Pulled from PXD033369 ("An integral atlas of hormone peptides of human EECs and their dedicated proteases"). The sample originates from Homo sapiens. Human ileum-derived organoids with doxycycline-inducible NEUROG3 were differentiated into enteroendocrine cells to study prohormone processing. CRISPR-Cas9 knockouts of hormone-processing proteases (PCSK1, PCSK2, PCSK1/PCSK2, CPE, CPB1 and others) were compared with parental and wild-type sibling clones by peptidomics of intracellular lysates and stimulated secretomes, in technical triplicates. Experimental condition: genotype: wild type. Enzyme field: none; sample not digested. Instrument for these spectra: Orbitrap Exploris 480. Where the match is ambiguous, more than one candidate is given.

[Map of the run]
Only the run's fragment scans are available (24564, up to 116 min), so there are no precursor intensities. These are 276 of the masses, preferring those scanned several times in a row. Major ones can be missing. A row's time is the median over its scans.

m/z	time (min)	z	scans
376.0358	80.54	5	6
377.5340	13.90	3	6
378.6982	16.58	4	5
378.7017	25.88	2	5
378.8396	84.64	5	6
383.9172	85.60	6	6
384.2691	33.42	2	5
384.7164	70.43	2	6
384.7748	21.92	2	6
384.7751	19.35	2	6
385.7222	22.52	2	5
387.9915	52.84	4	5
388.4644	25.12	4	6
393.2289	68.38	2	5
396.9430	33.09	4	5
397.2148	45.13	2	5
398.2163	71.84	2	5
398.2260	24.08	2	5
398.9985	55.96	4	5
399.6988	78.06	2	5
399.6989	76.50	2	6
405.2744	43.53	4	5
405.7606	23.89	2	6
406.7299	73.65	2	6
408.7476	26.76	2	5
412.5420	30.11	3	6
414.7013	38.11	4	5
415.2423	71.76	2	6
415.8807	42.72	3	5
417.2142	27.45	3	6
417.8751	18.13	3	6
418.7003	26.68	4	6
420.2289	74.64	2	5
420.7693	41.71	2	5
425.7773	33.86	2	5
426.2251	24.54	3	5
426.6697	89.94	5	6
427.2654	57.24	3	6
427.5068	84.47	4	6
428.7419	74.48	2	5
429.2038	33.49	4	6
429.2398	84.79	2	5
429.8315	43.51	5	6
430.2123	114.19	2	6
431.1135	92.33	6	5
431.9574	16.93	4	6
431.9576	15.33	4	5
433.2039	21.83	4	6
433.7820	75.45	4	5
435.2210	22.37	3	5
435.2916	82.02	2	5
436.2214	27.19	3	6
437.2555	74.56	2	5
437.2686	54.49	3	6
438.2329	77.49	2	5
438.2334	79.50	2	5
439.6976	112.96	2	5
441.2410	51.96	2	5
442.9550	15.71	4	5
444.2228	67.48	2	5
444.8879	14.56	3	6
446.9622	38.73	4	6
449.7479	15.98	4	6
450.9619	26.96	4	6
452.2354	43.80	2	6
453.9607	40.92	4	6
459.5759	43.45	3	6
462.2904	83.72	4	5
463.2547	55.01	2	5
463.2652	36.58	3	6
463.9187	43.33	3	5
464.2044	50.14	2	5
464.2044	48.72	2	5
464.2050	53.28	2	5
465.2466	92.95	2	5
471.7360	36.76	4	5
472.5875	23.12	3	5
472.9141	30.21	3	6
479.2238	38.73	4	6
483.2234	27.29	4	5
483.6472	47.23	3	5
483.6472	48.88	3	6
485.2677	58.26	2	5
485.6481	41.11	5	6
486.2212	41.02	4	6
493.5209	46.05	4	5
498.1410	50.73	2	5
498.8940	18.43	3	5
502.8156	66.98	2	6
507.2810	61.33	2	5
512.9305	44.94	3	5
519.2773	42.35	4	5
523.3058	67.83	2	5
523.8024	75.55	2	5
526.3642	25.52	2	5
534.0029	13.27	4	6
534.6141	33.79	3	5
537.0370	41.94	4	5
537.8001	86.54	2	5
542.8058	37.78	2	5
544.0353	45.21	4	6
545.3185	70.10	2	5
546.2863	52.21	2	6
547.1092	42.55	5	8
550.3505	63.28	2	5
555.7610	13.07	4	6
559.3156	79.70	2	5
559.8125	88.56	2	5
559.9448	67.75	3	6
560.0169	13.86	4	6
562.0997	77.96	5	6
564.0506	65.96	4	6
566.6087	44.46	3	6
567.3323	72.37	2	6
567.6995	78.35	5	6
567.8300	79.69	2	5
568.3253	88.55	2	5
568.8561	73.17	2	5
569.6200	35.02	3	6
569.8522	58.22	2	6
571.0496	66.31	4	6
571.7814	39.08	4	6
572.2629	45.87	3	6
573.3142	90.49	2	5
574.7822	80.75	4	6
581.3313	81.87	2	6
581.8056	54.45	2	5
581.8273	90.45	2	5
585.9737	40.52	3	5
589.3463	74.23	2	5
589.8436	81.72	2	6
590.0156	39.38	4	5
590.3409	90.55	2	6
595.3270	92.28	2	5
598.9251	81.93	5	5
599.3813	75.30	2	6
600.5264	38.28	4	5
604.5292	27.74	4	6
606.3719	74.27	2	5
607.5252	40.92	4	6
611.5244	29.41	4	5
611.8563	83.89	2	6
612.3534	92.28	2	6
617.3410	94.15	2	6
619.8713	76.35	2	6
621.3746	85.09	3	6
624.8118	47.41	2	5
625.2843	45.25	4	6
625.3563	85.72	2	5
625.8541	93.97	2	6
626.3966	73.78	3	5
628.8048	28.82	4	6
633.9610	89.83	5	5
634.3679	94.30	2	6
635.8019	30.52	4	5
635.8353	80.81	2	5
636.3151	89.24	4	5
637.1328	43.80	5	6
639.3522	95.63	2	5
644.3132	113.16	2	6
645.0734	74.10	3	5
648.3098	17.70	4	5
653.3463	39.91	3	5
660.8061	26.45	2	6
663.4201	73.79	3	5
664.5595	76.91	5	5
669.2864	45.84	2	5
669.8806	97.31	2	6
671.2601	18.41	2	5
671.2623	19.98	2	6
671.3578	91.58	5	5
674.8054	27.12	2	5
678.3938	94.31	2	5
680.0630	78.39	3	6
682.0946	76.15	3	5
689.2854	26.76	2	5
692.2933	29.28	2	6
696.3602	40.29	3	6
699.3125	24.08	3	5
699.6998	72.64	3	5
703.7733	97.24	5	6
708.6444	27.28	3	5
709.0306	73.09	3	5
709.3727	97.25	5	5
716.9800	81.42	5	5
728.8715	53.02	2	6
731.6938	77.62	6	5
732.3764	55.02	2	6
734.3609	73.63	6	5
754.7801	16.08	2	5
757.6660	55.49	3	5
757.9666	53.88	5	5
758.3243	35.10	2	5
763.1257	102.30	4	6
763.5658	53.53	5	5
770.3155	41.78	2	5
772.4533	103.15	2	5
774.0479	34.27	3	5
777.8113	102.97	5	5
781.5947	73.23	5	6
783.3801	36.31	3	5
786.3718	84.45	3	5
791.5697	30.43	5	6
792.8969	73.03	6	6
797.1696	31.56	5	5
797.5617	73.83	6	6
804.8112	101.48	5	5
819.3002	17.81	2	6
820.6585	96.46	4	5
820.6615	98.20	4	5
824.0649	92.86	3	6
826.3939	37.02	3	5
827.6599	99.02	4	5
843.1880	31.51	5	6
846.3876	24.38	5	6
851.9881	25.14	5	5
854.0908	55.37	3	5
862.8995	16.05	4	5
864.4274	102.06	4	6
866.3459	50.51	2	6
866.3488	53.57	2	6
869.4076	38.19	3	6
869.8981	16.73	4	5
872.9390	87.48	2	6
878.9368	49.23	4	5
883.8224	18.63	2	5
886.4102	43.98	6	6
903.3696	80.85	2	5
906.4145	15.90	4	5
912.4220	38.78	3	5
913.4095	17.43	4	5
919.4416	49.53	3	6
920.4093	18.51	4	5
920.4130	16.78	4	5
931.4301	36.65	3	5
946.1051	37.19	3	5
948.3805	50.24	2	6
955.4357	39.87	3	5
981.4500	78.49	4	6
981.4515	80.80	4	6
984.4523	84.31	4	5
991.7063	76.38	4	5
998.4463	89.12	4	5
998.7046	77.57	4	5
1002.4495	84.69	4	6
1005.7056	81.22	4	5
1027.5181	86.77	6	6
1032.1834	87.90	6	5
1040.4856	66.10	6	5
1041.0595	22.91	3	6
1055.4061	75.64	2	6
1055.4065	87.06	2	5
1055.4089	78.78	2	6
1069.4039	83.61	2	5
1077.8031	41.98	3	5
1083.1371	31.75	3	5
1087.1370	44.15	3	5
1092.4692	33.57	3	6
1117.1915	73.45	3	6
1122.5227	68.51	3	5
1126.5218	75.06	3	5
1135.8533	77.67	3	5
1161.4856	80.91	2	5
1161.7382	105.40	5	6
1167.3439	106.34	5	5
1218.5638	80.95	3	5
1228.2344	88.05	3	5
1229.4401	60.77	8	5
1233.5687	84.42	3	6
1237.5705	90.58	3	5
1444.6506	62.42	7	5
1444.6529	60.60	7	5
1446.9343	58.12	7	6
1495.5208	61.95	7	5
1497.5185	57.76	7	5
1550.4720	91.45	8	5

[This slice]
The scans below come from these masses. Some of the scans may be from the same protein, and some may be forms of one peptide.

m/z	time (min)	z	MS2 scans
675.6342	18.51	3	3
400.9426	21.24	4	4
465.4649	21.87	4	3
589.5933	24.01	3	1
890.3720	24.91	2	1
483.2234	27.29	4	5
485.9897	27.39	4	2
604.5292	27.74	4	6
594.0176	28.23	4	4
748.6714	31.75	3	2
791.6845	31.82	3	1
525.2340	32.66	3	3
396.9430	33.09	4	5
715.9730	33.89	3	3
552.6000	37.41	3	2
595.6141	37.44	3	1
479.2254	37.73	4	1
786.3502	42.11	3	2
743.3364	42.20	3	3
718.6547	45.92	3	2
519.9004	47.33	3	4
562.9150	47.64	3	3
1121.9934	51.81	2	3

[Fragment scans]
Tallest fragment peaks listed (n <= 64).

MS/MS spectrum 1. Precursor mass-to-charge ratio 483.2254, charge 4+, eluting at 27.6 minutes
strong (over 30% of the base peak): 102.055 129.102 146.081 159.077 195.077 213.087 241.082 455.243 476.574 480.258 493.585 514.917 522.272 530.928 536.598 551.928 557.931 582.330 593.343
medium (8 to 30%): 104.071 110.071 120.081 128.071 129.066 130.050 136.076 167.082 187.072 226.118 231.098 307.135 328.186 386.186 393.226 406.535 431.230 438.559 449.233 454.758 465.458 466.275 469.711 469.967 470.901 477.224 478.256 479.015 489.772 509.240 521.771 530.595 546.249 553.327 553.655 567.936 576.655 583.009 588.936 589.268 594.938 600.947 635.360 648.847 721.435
Match: EEEDNRDSSM(ox)KLSFRA
Estimated probability: 99%
Peak assignments:
y3	393.226
y4	480.258
y5	593.343
y6	721.435
y8 2+	478.256
y9 2+	521.771
y11 3+	438.559
y12 3+	476.574
y13 3+	514.917
y14 3+	557.931
y15 3+	600.947
y9-CH4SO 2+	489.772
b2-H2O	241.082
a1	102.055
a2	231.098
immonium F	120.081

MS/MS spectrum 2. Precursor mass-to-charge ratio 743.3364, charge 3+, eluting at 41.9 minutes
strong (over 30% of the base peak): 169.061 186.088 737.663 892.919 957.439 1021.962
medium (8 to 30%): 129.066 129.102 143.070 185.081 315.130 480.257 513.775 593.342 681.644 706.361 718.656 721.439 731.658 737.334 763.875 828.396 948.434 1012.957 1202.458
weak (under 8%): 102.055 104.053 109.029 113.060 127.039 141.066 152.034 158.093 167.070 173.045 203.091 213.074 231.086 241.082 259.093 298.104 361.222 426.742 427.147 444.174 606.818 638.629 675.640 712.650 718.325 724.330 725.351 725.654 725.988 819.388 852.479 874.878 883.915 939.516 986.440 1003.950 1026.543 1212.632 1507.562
Against scan 1, this peptide measures about 298.11 Da heavier. The peaks in common include that scan's y4, y5 and y6.
Match: GQEEEEDNRDSSMKLSFRA
Estimated probability: 99%
Peak assignments:
y4	480.257
y5	593.342
y6	721.439
y6 2+	361.222
y7	852.479
y7 2+	426.742
y8	939.516
y9	1026.543
y9 2+	513.775
y12 2+	706.361
y13 2+	763.875
y14 2+	828.396
y15 2+	892.919
y16 2+	957.439
y16 3+	638.629
y17 2+	1021.962
y17 3+	681.644
y18 3+	724.330
b2	186.088
b3	315.130
b4	444.174
b10	1202.458
b13	1507.562
b15 2+	874.878
y14-H2O 2+	819.388
y15-H2O 2+	883.915
y16-H2O 2+	948.434
y17-H2O 2+	1012.957
b2-NH3	169.061
b3-NH3	298.104
b4-NH3	427.147
a2	158.093
parent-H2O 3+	737.334
parent-NH3 3+	737.663
int(EE-H2O)	241.082
int(EE)	259.093
immonium E	102.055
immonium M	104.053

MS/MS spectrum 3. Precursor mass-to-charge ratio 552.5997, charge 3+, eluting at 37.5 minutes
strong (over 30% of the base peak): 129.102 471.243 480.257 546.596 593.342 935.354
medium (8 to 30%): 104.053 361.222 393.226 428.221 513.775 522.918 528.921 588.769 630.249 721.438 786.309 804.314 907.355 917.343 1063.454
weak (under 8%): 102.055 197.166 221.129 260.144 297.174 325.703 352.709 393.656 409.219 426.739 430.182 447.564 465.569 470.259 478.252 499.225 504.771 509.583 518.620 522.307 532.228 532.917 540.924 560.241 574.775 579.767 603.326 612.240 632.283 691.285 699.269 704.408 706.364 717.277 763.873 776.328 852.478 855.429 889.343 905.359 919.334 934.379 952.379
Compared with scan 2, this peptide measures about 572.21 Da lighter. Shared peaks include that scan's y5, y6, y6 2+, y7, y7 2+, y9 2+, y12 2+ and y13 2+. Shifted by that mass, divided by the ion's charge: that scan's b10 to 630.249 (b5 here), b13 to 935.354 (b8 here), b15 2+ to 588.769 (b10 2+ here).
Match: EDNRDSSMKLSFRA
Estimated probability: 99%
Peak assignments:
y3	393.226
y4	480.257
y5	593.342
y5 2+	297.174
y6	721.438
y6 2+	361.222
y7	852.478
y7 2+	426.739
y8 2+	470.259
y9 2+	513.775
y12 2+	706.364
y12 3+	471.243
y13 2+	763.873
y13 3+	509.583
b5	630.249
b6	717.277
b7	804.314
b8	935.354
b9	1063.454
b9 2+	532.228
b10 2+	588.769
b11 2+	632.283
y6-NH3	704.408
y6-NH3 2+	352.709
y9-H2O 2+	504.771
b5-H2O	612.240
b6-H2O	699.269
b7-H2O	786.309
b7-H2O 2+	393.656
b8-H2O	917.343
b10-H2O 2+	579.767
a1	102.055
a8	907.355
parent-H2O 3+	546.596
int(MK)	260.144
immonium M	104.053

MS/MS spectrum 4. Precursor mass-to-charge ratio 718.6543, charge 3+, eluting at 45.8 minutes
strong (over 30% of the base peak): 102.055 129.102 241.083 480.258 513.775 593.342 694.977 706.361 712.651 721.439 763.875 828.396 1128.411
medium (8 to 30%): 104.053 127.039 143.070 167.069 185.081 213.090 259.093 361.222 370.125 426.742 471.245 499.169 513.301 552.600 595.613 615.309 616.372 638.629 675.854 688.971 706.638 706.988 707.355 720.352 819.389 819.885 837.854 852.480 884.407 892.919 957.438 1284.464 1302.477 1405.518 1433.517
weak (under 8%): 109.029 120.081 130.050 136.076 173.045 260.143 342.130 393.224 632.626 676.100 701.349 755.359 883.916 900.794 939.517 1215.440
Compared with scan 2, the neutral mass is about 74.05 Da lighter. The peaks in common include that scan's y8, y9 2+, y12 2+, y13 2+, y14 2+, y15 2+, y16 2+ and y16 3+. Moved by the same mass, divided by the ion's charge: scan 2's b3 to 241.083 (b2 here), b4 to 370.125 (b3 here), b10 to 1128.411 (b9 here), b13 to 1433.517 (b12 here), b15 2+ to 837.854 (b14 2+ here).
Match: (pyro)-QEEEEDNRDSSMKLSFRA
Estimated probability: 99%
Peak assignments:
y3	393.224
y4	480.258
y5	593.342
y6	721.439
y6 2+	361.222
y7	852.480
y7 2+	426.742
y8	939.517
y9 2+	513.775
y12 2+	706.361
y13 2+	763.875
y14 2+	828.396
y15 2+	892.919
y15 3+	595.613
y16 2+	957.438
y16 3+	638.629
b2	241.083
b3	370.125
b4	499.169
b9	1128.411
b10	1215.440
b11	1302.477
b12	1433.517
b14 2+	837.854
y13-NH3 2+	755.359
y14-H2O 2+	819.389
y14-NH3 2+	819.885
y15-H2O 2+	883.916
y15-NH3 2+	884.407
b11-H2O	1284.464
a2	213.090
a3	342.130
a12	1405.518
parent-H2O 3+	712.651
int(EE)	259.093
int(MK)	260.143
immonium E	102.055
immonium M	104.053
immonium F	120.081

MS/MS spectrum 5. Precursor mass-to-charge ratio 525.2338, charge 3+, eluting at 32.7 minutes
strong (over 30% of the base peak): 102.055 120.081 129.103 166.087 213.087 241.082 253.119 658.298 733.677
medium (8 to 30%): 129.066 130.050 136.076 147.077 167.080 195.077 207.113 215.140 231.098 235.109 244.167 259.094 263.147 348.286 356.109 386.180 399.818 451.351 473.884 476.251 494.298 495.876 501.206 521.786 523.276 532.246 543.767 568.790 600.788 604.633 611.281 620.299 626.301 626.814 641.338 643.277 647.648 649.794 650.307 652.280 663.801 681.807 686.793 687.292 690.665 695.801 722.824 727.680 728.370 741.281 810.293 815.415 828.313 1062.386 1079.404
Match: EEDNRDSSM(ox)KLSF
Estimated probability: 99%
Peak assignments:
y1	166.087
y2	253.119
y4	494.298
y5	641.338
y6	728.370
y9 2+	543.767
y10 2+	600.788
y11 2+	658.298
y12 2+	722.824
b2	259.094
y2-H2O	235.109
y10-CH4SO 2+	568.790
y11-CH4SO 2+	626.301
y11-NH3 2+	649.794
b2-H2O	241.082
b3-H2O	356.109
b6-H2O	741.281
b7-H2O	828.313
b9-H2O	1062.386
b11-H2O 2+	652.280
b12-H2O 2+	695.801
a1	102.055
a2	231.098
int(DNR)	386.180
int(DNRD)	501.206
immonium F	120.081

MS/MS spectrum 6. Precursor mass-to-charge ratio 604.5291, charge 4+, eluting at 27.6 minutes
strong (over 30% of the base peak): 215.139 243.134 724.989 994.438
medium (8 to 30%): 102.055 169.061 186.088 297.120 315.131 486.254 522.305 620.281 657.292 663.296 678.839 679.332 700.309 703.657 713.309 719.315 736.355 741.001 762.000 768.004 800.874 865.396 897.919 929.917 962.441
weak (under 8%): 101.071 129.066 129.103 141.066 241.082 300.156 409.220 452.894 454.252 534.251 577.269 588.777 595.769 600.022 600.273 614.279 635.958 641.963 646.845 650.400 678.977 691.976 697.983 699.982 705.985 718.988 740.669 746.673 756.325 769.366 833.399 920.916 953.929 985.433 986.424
Match: LEGQEEEEDNRDSSM(ox)KLSFR
Estimated probability: 99%
Peak assignments:
y3	409.220
y4	522.305
y5	650.400
y8 2+	486.254
y11 2+	678.839
y11 3+	452.894
y12 2+	736.355
y13 2+	800.874
y13 3+	534.251
y14 2+	865.396
y14 3+	577.269
y15 2+	929.917
y15 3+	620.281
y16 2+	994.438
y16 3+	663.296
y17 3+	705.985
y18 3+	724.989
y19 3+	768.004
b2	243.134
b3	300.156
y8-CH4SO 2+	454.252
y11-CH4SO 2+	646.845
y14-CH4SO 2+	833.399
y15-CH4SO 2+	897.919
y15-H2O 2+	920.916
y16-CH4SO 2+	962.441
y16-H2O 2+	985.433
a2	215.139
parent-H2O 4+	600.022
parent-NH3 4+	600.273
int(GQ)	186.088
int(EGQ-H2O)	297.120
int(EGQ)	315.131
immonium Q	101.071
immonium E	102.055

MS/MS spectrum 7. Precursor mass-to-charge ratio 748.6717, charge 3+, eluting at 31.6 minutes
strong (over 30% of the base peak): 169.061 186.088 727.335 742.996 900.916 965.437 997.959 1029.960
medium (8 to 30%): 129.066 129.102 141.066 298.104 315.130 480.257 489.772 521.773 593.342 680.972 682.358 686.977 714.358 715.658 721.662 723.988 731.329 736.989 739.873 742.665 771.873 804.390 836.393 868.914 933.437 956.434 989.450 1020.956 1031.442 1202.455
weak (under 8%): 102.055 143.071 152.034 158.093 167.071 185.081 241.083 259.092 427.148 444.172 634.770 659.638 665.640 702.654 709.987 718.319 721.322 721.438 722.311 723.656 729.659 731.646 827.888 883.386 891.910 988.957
Compared with scan 2, this peptide measures about 16.01 Da heavier. Recurring here: that scan's b2, b3, b4, b10, y4, y5 and y6. Moved by the same mass, divided by the ion's charge: that scan's y9 2+ to 521.773, y12 2+ to 714.358, y13 2+ to 771.873, y14 2+ to 836.393, y15 2+ to 900.916.
Match: GQEEEEDNRDSSM(ox)KLSFRA
Estimated probability: 99%
Peak assignments:
y4	480.257
y5	593.342
y6	721.438
y9 2+	521.773
y12 2+	714.358
y13 2+	771.873
y14 2+	836.393
y15 2+	900.916
y16 2+	965.437
y17 2+	1029.960
y17 3+	686.977
y18 3+	729.659
b2	186.088
b3	315.130
b4	444.172
b10	1202.455
y9-CH4SO 2+	489.772
y12-CH4SO 2+	682.358
y13-CH4SO 2+	739.873
y14-CH4SO 2+	804.390
y14-NH3 2+	827.888
y15-CH4SO 2+	868.914
y15-H2O 2+	891.910
y16-CH4SO 2+	933.437
y16-H2O 2+	956.434
y17-CH4SO 2+	997.959
y17-H2O 2+	1020.956
b2-NH3	169.061
b3-NH3	298.104
b4-NH3	427.148
a2	158.093
parent-CH4SO 3+	727.335
parent-H2O 3+	742.665
parent-NH3 3+	742.996
int(EE-H2O)	241.083
int(EE)	259.092
immonium E	102.055

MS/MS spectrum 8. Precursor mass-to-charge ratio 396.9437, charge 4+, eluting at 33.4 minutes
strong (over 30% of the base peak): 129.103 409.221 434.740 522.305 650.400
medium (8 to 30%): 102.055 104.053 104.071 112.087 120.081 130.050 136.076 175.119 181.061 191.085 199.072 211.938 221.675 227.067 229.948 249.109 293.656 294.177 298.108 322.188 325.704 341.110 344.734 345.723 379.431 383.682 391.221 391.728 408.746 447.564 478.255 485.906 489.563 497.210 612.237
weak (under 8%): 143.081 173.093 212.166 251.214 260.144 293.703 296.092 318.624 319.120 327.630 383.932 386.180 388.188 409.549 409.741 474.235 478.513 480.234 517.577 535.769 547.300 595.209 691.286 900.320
Compared with scan 3, this peptide measures about 71.03 Da lighter. Shifted by that mass, divided by the ion's charge: that scan's y3 to 322.188 (y2 here), y4 to 409.221 (y3 here), y5 to 522.305 (y4 here), y6 to 650.400 (y5 here), y6 2+ to 325.704 (y5 2+ here).
Match: EDNRDSSMKLSFR
Estimated probability: 99%
Peak assignments:
y1	175.119
y2	322.188
y3	409.221
y4	522.305
y5	650.400
y5 2+	325.704
y6 2+	391.221
y7 2+	434.740
y8 2+	478.255
y9 2+	535.769
y10 3+	409.549
y11 3+	447.564
y12 3+	485.906
b2-H2O	227.067
b3-H2O	341.110
b4-H2O	497.210
b4-H2O 2+	249.109
b5-H2O	612.237
a1	102.055
int(MK)	260.144
int(DNR)	386.180
immonium M	104.053
immonium R-NH3	112.087
immonium F	120.081

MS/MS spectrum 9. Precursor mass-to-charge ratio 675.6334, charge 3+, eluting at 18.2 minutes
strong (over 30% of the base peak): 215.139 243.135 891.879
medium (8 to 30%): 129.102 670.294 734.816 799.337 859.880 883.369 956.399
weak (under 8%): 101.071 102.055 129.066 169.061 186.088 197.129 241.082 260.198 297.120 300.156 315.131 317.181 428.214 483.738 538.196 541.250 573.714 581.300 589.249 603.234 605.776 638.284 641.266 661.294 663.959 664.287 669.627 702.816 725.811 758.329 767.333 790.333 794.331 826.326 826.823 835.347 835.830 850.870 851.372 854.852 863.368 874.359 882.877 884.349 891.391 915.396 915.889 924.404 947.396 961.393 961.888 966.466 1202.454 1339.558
Relative to scan 6, the neutral mass is about 390.21 Da lighter. Recurring here: that scan's b2 and b3. Shifted by that mass, divided by the ion's charge: scan 6's y5 to 260.198 (y2 here), y11 2+ to 483.738 (y8 2+ here), y12 2+ to 541.250 (y9 2+ here), y13 2+ to 605.776 (y10 2+ here), y14 2+ to 670.294 (y11 2+ here).
Match: LEGQEEEEDNRDSSM(ox)KL
Estimated probability: 99%
Peak assignments:
y2	260.198
y5	581.300
y8	966.466
y8 2+	483.738
y9 2+	541.250
y10 2+	605.776
y11 2+	670.294
y12 2+	734.816
y13 2+	799.337
y14 2+	863.368
y15 2+	891.879
y16 2+	956.399
b2	243.135
b3	300.156
b4	428.214
b16 2+	947.396
y11-H2O 2+	661.294
y12-CH4SO 2+	702.816
y12-H2O 2+	725.811
y13-H2O 2+	790.333
y14-NH3 2+	854.852
y15-CH4SO 2+	859.880
y15-H2O 2+	882.877
y15-NH3 2+	883.369
y16-CH4SO 2+	924.404
a2	215.139
parent-H2O 3+	669.627
int(GQ)	186.088
int(EGQ-H2O)	297.120
int(EGQ)	315.131
immonium Q	101.071
immonium E	102.055

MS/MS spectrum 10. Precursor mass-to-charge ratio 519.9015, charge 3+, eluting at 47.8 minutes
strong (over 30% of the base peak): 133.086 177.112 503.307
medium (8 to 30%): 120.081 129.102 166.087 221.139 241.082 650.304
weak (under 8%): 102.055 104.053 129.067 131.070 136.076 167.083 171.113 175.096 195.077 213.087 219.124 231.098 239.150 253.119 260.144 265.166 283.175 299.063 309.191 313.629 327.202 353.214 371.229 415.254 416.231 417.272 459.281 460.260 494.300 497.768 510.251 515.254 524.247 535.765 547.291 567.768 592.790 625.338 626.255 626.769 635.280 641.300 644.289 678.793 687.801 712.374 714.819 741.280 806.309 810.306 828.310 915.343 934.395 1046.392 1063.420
Relative to scan 5, this peptide measures about 16.00 Da lighter. Recurring here: that scan's y1, y2 and y4. Shifted by that mass, divided by the ion's charge: that scan's y5 to 625.338, y6 to 712.374, y9 2+ to 535.765, y10 2+ to 592.790, y11 2+ to 650.304.
Match: EEDNRDSSMKLSF
Estimated probability: 99%
Peak assignments:
y1	166.087
y2	253.119
y4	494.300
y5	625.338
y6	712.374
y9 2+	535.765
y10 2+	592.790
y11 2+	650.304
y12 2+	714.819
y11-H2O 2+	641.300
b2-H2O	241.082
b5-H2O	626.255
b5-H2O 2+	313.629
b6-H2O	741.280
b7-H2O	828.310
b8-H2O	915.343
b9-H2O	1046.392
b11-H2O 2+	644.289
b12-H2O 2+	687.801
a1	102.055
a2	231.098
int(SMKL)	460.260
immonium M	104.053
immonium F	120.081

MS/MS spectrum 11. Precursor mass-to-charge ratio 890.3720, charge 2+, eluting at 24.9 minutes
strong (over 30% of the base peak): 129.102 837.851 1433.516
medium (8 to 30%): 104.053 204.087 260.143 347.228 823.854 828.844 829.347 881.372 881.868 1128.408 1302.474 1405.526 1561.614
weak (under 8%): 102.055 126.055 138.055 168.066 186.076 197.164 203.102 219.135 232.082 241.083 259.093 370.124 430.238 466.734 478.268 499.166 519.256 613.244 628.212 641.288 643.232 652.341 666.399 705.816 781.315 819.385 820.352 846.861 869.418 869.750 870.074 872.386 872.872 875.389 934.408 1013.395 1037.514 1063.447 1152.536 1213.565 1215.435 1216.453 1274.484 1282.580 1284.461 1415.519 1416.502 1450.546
Against scan 4, the neutral mass is about 374.21 Da lighter. The peaks in common include scan 4's b2, b3, b4, b9, b10, b11, b12 and b14 2+. Shifted by that mass, divided by the ion's charge: that scan's y5 to 219.135 (y2 here), y6 to 347.228 (y3 here), y7 to 478.268 (y4 here), y12 2+ to 519.256 (y9 2+ here), y14 2+ to 641.288 (y11 2+ here).
Match: (pyro)-QEEEEDNRDSSMKLS
Estimated probability: 99%
Peak assignments:
y2	219.135
y3	347.228
y4	478.268
y6	652.341
y9	1037.514
y9 2+	519.256
y10	1152.536
y11 2+	641.288
y12 2+	705.816
b2	241.083
b3	370.124
b4	499.166
b5	628.212
b8	1013.395
b9	1128.408
b10	1215.435
b11	1302.474
b12	1433.516
b13	1561.614
b13 2+	781.315
b14 2+	837.851
b11-H2O	1284.461
b11-NH3 2+	643.232
b12-H2O	1415.519
b12-NH3	1416.502
b14-H2O 2+	828.844
b14-NH3 2+	829.347
a11	1274.484
a12	1405.526
parent-H2O 2+	881.372
parent-NH3 2+	881.868
int(EE)	259.093
int(MK)	260.143
immonium E	102.055
immonium M	104.053

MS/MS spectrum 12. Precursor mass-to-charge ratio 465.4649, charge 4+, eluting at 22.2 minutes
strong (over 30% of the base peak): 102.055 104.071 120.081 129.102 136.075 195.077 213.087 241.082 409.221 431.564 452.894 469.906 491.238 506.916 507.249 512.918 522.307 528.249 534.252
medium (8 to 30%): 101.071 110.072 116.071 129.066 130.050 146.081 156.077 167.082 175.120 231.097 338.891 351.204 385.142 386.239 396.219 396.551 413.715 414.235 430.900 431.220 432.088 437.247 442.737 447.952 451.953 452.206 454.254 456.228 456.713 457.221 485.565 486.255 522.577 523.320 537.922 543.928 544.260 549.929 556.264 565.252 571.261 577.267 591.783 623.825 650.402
Compared with scan 1, the neutral mass is about 71.04 Da lighter. Shifted by that mass, divided by the ion's charge: that scan's y4 to 409.221 (y3 here), y5 to 522.307 (y4 here), y6 to 650.402 (y5 here), y8 2+ to 442.737 (y7 2+ here), y9 2+ to 486.255 (y8 2+ here).
Match: EEEDNRDSSM(ox)KLSFR
Estimated probability: 99%
Peak assignments:
y1	175.120
y3	409.221
y4	522.307
y5	650.402
y7 2+	442.737
y8 2+	486.255
y11 3+	452.894
y12 3+	491.238
y13 3+	534.252
y14 3+	577.267
y8-CH4SO 2+	454.254
b2-H2O	241.082
a1	102.055
a2	231.097
immonium F	120.081

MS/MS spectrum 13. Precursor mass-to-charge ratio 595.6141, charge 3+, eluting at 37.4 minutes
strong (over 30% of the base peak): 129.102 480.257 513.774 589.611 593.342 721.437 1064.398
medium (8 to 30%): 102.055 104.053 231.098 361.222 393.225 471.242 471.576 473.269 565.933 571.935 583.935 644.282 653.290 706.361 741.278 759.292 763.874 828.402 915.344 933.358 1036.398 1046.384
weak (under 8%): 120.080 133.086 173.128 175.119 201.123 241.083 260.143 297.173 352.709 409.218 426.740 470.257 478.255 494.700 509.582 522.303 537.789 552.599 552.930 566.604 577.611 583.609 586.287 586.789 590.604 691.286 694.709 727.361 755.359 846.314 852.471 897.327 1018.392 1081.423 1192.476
Against scan 3, the neutral mass is about 129.04 Da heavier. Shared peaks include scan 3's y7, y7 2+, y8 2+, y9 2+, y12 2+, y12 3+, y13 2+ and y13 3+. Moved by the same mass, divided by the ion's charge: scan 3's b5 to 759.292 (b6 here), b7 to 933.358 (b8 here), b8 to 1064.398 (b9 here), b10 2+ to 653.290 (b11 2+ here).
Match: EEDNRDSSMKLSFRA
Estimated probability: 99%
Peak assignments:
y3	393.225
y4	480.257
y5	593.342
y5 2+	297.173
y6	721.437
y6 2+	361.222
y7	852.471
y7 2+	426.740
y8 2+	470.257
y9 2+	513.774
y12 2+	706.361
y12 3+	471.242
y13 2+	763.874
y13 3+	509.582
y14 2+	828.402
y14 3+	552.599
b6	759.292
b8	933.358
b9	1064.398
b11 2+	653.290
y6-NH3 2+	352.709
y13-NH3 2+	755.359
b2-H2O	241.083
b6-H2O	741.278
b8-H2O	915.344
b9-H2O	1046.384
b11-H2O 2+	644.282
a1	102.055
a2	231.098
a9	1036.398
parent-H2O 3+	589.611
int(LS-CO)	173.128
int(LS)	201.123
int(MK)	260.143
immonium M	104.053
immonium F	120.080
y12 3+ isotope	471.576
y14 3+ isotope	552.930

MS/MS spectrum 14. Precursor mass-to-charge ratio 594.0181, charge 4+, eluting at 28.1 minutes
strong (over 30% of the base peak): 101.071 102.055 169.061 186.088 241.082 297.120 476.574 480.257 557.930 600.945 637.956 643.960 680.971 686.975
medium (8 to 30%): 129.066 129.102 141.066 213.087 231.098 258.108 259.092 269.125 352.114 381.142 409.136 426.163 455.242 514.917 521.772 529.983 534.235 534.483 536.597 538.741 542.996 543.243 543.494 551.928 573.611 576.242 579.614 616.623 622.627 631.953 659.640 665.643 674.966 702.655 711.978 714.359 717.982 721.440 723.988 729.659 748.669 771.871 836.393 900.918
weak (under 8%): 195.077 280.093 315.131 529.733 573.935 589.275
Against scan 7, the neutral mass is about 129.05 Da heavier. Recurring here: that scan's y6, y9 2+, y12 2+, y13 2+, y14 2+, y15 2+, y17 3+ and y18 3+. Shifted by that mass: scan 7's b2 to 315.131 (b3 here).
Match: EGQEEEEDNRDSSM(ox)KLSFRA
Estimated probability: 99%
Peak assignments:
y4	480.257
y6	721.440
y9 2+	521.772
y12 2+	714.359
y12 3+	476.574
y13 2+	771.871
y13 3+	514.917
y14 2+	836.393
y14 3+	557.930
y15 2+	900.918
y15 3+	600.945
y16 3+	643.960
y17 3+	686.975
y18 3+	729.659
y19 3+	748.669
b3	315.131
b2-H2O	169.061
b3-H2O	297.120
b4-H2O	426.163
a1	102.055
int(GQ)	186.088
int(EE-CO)	231.098
int(EE-H2O)	241.082
int(QE)	258.108
int(EE)	259.092
immonium Q	101.071

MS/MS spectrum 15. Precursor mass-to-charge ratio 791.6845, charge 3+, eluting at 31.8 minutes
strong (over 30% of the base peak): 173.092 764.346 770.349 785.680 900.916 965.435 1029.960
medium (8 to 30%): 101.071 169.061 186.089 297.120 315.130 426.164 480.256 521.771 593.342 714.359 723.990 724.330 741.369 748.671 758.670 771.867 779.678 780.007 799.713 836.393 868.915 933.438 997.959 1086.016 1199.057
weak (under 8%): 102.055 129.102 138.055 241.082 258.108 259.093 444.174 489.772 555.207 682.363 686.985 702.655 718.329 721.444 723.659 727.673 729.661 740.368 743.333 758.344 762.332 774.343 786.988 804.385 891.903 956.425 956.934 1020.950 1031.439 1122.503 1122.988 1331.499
The same neutral mass as scan 14, at another charge, but 4 min later. The peaks in common include scan 14's y6, y9 2+, y12 2+, y13 2+, y14 2+, y15 2+, y18 3+ and y19 3+.
Match: EGQEEEEDNRDSSM(ox)KLSFRA
Estimated probability: 99%
Peak assignments:
y4	480.256
y5	593.342
y6	721.444
y9 2+	521.771
y12 2+	714.359
y13 2+	771.867
y14 2+	836.393
y15 2+	900.916
y16 2+	965.435
y17 2+	1029.960
y18 3+	729.661
y19 2+	1122.503
y19 3+	748.671
b3	315.130
b4	444.174
b11	1331.499
y9-CH4SO 2+	489.772
y12-CH4SO 2+	682.363
y15-CH4SO 2+	868.915
y15-H2O 2+	891.903
y16-CH4SO 2+	933.438
y16-H2O 2+	956.425
y17-CH4SO 2+	997.959
y17-H2O 2+	1020.950
b2-H2O	169.061
b3-H2O	297.120
b4-H2O	426.164
b5-H2O	555.207
a1	102.055
parent-CH4SO 3+	770.349
parent-H2O 3+	785.680
int(GQ)	186.089
int(EE-H2O)	241.082
int(QE)	258.108
int(EE)	259.093
immonium Q	101.071
y16-H2O 2+ isotope	956.934

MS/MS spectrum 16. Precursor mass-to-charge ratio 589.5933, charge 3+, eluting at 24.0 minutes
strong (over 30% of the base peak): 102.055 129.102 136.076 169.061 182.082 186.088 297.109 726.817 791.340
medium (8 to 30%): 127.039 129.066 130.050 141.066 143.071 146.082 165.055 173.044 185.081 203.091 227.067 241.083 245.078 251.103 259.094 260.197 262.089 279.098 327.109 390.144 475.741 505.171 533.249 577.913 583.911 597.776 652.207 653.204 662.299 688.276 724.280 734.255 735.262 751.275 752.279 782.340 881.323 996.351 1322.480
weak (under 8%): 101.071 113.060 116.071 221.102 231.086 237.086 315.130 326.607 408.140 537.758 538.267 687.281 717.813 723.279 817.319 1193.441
Against scan 2, the neutral mass is about 461.23 Da lighter. The peaks in common include scan 2's b2 and b3. Shifted by that mass, divided by the ion's charge: that scan's y12 2+ to 475.741 (y8 2+ here), y13 2+ to 533.249 (y9 2+ here), y14 2+ to 597.776 (y10 2+ here), y15 2+ to 662.299 (y11 2+ here), y16 2+ to 726.817 (y12 2+ here).
Match: GQEEEEDNRDSSMKL
Estimated probability: 99%
Peak assignments:
y2	260.197
y8 2+	475.741
y9 2+	533.249
y10 2+	597.776
y11 2+	662.299
y12 2+	726.817
y13 2+	791.340
b2	186.088
b3	315.130
y12-H2O 2+	717.813
y13-H2O 2+	782.340
b2-NH3	169.061
parent-NH3 3+	583.911
immonium Q	101.071
immonium E	102.055

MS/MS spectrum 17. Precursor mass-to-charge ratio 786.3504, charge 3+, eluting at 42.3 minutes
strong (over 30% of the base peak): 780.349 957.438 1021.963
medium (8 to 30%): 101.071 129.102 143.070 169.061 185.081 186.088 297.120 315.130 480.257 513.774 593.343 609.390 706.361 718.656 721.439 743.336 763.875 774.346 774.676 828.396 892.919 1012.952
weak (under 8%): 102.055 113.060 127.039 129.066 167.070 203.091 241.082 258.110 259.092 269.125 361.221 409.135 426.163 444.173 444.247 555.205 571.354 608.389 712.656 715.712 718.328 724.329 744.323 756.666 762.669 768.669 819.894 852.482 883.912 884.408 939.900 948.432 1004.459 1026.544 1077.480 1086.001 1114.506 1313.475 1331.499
Relative to scan 15, the neutral mass is about 16.00 Da lighter. Recurring here: scan 15's b3, b4, b11, y4, y5 and y6. Shifted by that mass, divided by the ion's charge: scan 15's y9 2+ to 513.774, y12 2+ to 706.361, y13 2+ to 763.875, y14 2+ to 828.396, y15 2+ to 892.919.
Match: EGQEEEEDNRDSSMKLSFRA
Estimated probability: 99%
Peak assignments:
y4	480.257
y5	593.343
y6	721.439
y6 2+	361.221
y7	852.482
y9	1026.544
y9 2+	513.774
y12 2+	706.361
y13 2+	763.875
y14 2+	828.396
y15 2+	892.919
y16 2+	957.438
y17 2+	1021.963
y18 2+	1086.001
y18 3+	724.329
y19 2+	1114.506
y19 3+	743.336
b3	315.130
b4	444.173
b11	1331.499
y15-H2O 2+	883.912
y15-NH3 2+	884.408
y16-H2O 2+	948.432
y17-H2O 2+	1012.952
y18-NH3 2+	1077.480
b2-H2O	169.061
b3-H2O	297.120
b4-H2O	426.163
b5-H2O	555.205
a1	102.055
parent-H2O 3+	780.349
int(GQ)	186.088
int(EE-H2O)	241.082
int(QE)	258.110
int(EE)	259.092
immonium Q	101.071

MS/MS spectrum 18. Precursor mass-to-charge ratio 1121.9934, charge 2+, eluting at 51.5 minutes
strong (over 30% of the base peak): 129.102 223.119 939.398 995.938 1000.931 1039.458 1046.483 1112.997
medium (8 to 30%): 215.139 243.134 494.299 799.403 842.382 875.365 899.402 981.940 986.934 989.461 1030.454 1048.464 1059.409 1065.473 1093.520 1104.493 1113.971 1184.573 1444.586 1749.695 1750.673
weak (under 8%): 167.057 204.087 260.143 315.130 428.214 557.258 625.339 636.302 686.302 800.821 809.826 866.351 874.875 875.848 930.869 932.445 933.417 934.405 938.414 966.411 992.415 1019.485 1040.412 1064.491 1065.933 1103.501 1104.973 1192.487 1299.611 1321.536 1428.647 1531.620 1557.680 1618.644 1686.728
Relative to scan 9, the neutral mass is about 218.09 Da heavier. The peaks in common include that scan's b2 and b4. Moved by the same mass, divided by the ion's charge: that scan's y5 to 799.403 (y7 here), y8 to 1184.573 (y10 here), y15 2+ to 1000.931 (y17 2+ here).
Match: LEGQEEEEDNRDSSMKLSF
Estimated probability: 99%
Peak assignments:
y4	494.299
y5	625.339
y7	799.403
y10	1184.573
y11	1299.611
y12	1428.647
y13	1557.680
y14	1686.728
y17 2+	1000.931
b2	243.134
b4	428.214
b5	557.258
b6	686.302
b9	1059.409
b12	1444.586
b13	1531.620
b14	1618.644
b14 2+	809.826
b15	1749.695
b16 2+	939.398
b17 2+	995.938
b18 2+	1039.458
y17-NH3 2+	992.415
b14-H2O 2+	800.821
b15-H2O 2+	866.351
b17-H2O 2+	986.934
b18-H2O 2+	1030.454
a2	215.139
parent-H2O 2+	1112.997
int(MK)	260.143
int(EGQ)	315.130

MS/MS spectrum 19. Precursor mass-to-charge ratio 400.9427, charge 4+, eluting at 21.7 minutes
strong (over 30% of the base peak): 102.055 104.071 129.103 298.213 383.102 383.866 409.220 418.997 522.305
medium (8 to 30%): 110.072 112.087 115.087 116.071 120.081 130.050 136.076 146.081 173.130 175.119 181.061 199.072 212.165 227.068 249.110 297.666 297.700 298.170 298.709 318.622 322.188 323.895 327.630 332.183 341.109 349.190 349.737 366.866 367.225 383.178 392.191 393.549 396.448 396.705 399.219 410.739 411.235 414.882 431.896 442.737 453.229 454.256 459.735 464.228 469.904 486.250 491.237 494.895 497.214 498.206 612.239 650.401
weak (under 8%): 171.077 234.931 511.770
Relative to scan 8, this peptide measures about 16.00 Da heavier. The peaks in common include scan 8's y1, y2, y3, y4 and y5. Moved by the same mass, divided by the ion's charge: that scan's y6 2+ to 399.219, y7 2+ to 442.737, y8 2+ to 486.250, y10 3+ to 414.882, y12 3+ to 491.237.
Match: EDNRDSSM(ox)KLSFR
Estimated probability: 99%
Peak assignments:
y1	175.119
y2	322.188
y3	409.220
y4	522.305
y5	650.401
y6 2+	399.219
y7 2+	442.737
y8 2+	486.250
y10 3+	414.882
y12 3+	491.237
y3-NH3	392.191
y7-CH4SO 2+	410.739
y8-CH4SO 2+	454.256
b2-H2O	227.068
b3-H2O	341.109
b4-H2O	497.214
b4-H2O 2+	249.110
b5-H2O	612.239
a1	102.055
immonium R-NH3	112.087
immonium F	120.081

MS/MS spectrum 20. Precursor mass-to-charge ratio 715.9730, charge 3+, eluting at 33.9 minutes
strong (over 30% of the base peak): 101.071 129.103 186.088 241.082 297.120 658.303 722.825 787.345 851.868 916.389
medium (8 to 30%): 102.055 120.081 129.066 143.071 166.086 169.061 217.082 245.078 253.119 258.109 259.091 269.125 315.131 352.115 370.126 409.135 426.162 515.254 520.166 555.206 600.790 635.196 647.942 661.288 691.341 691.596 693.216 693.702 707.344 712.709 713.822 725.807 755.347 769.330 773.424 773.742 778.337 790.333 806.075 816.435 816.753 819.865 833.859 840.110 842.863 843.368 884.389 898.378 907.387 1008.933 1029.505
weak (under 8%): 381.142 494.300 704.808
Relative to scan 15, this peptide measures about 227.13 Da lighter. Recurring here: scan 15's b3. Shifted by that mass, divided by the ion's charge: scan 15's y4 to 253.119 (y2 here), y6 to 494.300 (y4 here), y12 2+ to 600.790 (y10 2+ here), y13 2+ to 658.303 (y11 2+ here), y14 2+ to 722.825 (y12 2+ here).
Match: EGQEEEEDNRDSSM(ox)KLSF
Estimated probability: 99%
Peak assignments:
y1	166.086
y2	253.119
y4	494.300
y10 2+	600.790
y11 2+	658.303
y12 2+	722.825
y13 2+	787.345
y14 2+	851.868
y15 2+	916.389
y17 2+	1008.933
b3	315.131
y12-H2O 2+	713.822
y13-CH4SO 2+	755.347
y13-H2O 2+	778.337
y14-CH4SO 2+	819.865
y14-H2O 2+	842.863
y15-CH4SO 2+	884.389
y15-H2O 2+	907.387
b2-H2O	169.061
b3-H2O	297.120
b4-H2O	426.162
b5-H2O	555.206
a1	102.055
int(GQ)	186.088
int(ED-CO)	217.082
int(EE-H2O)	241.082
int(ED)	245.078
int(QE)	258.109
int(EE)	259.091
immonium Q	101.071
immonium F	120.081
y14-H2O 2+ isotope	843.368

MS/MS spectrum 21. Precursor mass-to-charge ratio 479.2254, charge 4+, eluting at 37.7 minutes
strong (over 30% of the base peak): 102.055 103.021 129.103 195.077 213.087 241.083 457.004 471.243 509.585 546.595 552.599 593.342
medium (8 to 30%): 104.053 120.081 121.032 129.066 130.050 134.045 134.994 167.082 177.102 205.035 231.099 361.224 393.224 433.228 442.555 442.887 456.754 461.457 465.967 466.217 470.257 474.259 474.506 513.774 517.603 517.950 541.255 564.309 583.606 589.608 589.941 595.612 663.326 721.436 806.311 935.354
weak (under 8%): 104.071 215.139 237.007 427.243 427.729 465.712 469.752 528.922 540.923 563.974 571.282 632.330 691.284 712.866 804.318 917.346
Compared with scan 1, the neutral mass is about 16.00 Da lighter. Recurring here: that scan's y3, y5 and y6. Shifted by that mass, divided by the ion's charge: that scan's y8 2+ to 470.257, y9 2+ to 513.774, y11 3+ to 433.228, y12 3+ to 471.243, y13 3+ to 509.585.
Match: EEEDNRDSSMKLSFRA
Estimated probability: 99%
Peak assignments:
y3	393.224
y5	593.342
y6	721.436
y6 2+	361.224
y8 2+	470.257
y9 2+	513.774
y10 2+	571.282
y11 3+	433.228
y12 3+	471.243
y13 3+	509.585
y14 3+	552.599
y15 3+	595.612
b2-H2O	241.083
a1	102.055
a2	231.099
immonium M	104.053
immonium F	120.081

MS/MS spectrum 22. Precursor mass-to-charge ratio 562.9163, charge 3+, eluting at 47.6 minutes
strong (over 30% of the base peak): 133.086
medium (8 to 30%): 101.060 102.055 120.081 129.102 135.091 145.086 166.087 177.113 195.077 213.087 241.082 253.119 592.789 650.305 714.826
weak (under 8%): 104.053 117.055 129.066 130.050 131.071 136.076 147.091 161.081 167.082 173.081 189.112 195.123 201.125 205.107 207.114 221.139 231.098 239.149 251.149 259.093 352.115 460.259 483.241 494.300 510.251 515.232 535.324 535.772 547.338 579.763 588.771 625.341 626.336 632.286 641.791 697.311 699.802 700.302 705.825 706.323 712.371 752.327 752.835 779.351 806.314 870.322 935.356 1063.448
Against scan 10, the neutral mass is about 129.04 Da heavier. Recurring here: that scan's y2, y4, y5, y6, y9 2+, y10 2+, y11 2+ and y12 2+.
Match: EEEDNRDSSMKLSF
Estimated probability: 99%
Peak assignments:
y1	166.087
y2	253.119
y4	494.300
y5	625.341
y6	712.371
y9 2+	535.772
y10 2+	592.789
y11 2+	650.305
y12 2+	714.826
y13 2+	779.351
b2	259.093
y11-NH3 2+	641.791
y12-H2O 2+	705.825
b2-H2O	241.082
b7-H2O	870.322
b13-H2O 2+	752.327
a1	102.055
a2	231.098
int(SMKL)	460.259
immonium M	104.053
immonium F	120.081
y12-H2O 2+ isotope	706.323
b13-H2O 2+ isotope	752.835

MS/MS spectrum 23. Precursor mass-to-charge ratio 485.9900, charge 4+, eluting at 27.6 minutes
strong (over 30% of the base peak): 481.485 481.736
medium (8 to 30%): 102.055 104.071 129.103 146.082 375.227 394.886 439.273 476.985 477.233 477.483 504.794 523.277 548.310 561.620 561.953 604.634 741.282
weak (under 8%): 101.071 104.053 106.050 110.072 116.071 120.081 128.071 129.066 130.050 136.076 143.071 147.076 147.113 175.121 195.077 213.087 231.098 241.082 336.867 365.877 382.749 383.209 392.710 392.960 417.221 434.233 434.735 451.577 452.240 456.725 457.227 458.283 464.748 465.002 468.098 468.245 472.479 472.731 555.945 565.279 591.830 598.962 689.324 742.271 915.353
Against scan 13, the neutral mass is about 156.11 Da heavier. Moved by the same mass, divided by the ion's charge: scan 13's y5 2+ to 375.227 (y6 2+ here), y6 2+ to 439.273 (y7 2+ here), y7 2+ to 504.794 (y8 2+ here), y8 2+ to 548.310 (y9 2+ here), y9 2+ to 591.830 (y10 2+ here).
Match: EEDNRDSSMKLSFRAR
Estimated probability: 99%
Peak assignments:
y1	175.121
y6 2+	375.227
y7 2+	439.273
y8 2+	504.794
y8 3+	336.867
y9 2+	548.310
y9 3+	365.877
y10 2+	591.830
y10 3+	394.886
y13 3+	523.277
y13 4+	392.710
y14 3+	561.620
y15 3+	604.634
b2-H2O	241.082
b6-H2O	741.282
b6-NH3	742.271
b8-H2O	915.353
a1	102.055
a2	231.098
parent-H2O 4+	481.485
parent-NH3 4+	481.736
immonium M	104.053
immonium F	120.081
y13 4+ isotope	392.960
y14 3+ isotope	561.953

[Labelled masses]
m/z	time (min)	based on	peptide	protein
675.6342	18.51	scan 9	LEGQEEEEDNRDSSM(ox)KL	CHGA
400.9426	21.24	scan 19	EDNRDSSM(ox)KLSFR	CHGA
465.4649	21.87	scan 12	EEEDNRDSSM(ox)KLSFR	CHGA
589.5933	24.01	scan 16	GQEEEEDNRDSSMKL	CHGA
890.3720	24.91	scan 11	(pyro)-QEEEEDNRDSSMKLS	CHGA
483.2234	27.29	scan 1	EEEDNRDSSM(ox)KLSFRA	CHGA
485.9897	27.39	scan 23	EEDNRDSSMKLSFRAR	CHGA
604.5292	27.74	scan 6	LEGQEEEEDNRDSSM(ox)KLSFR	CHGA
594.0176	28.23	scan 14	EGQEEEEDNRDSSM(ox)KLSFRA	CHGA
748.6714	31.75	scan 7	GQEEEEDNRDSSM(ox)KLSFRA	CHGA
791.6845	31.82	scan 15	EGQEEEEDNRDSSM(ox)KLSFRA	CHGA
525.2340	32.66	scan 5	EEDNRDSSM(ox)KLSF	CHGA
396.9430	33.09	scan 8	EDNRDSSMKLSFR	CHGA
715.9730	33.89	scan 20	EGQEEEEDNRDSSM(ox)KLSF	CHGA
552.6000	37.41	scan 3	EDNRDSSMKLSFRA	CHGA
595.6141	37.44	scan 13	EEDNRDSSMKLSFRA	CHGA
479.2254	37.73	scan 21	EEEDNRDSSMKLSFRA	CHGA
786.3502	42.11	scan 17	EGQEEEEDNRDSSMKLSFRA	CHGA
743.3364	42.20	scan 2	GQEEEEDNRDSSMKLSFRA	CHGA
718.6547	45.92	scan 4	(pyro)-QEEEEDNRDSSMKLSFRA	CHGA
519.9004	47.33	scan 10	EEDNRDSSMKLSF	CHGA
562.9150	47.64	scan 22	EEEDNRDSSMKLSF	CHGA
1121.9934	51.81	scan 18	LEGQEEEEDNRDSSMKLSF	CHGA

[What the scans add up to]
- Scans 1, 2, 3, 4, 5, 6, 7, 8, 9, 10, 11, 12, 13, 14, 15, 16, 17, 18, 19, 20, 21, 22 and 23: 17 peptides of Chromogranin-A (CHGA, P10645). These scans cover residues 358-379 of its 457 residues.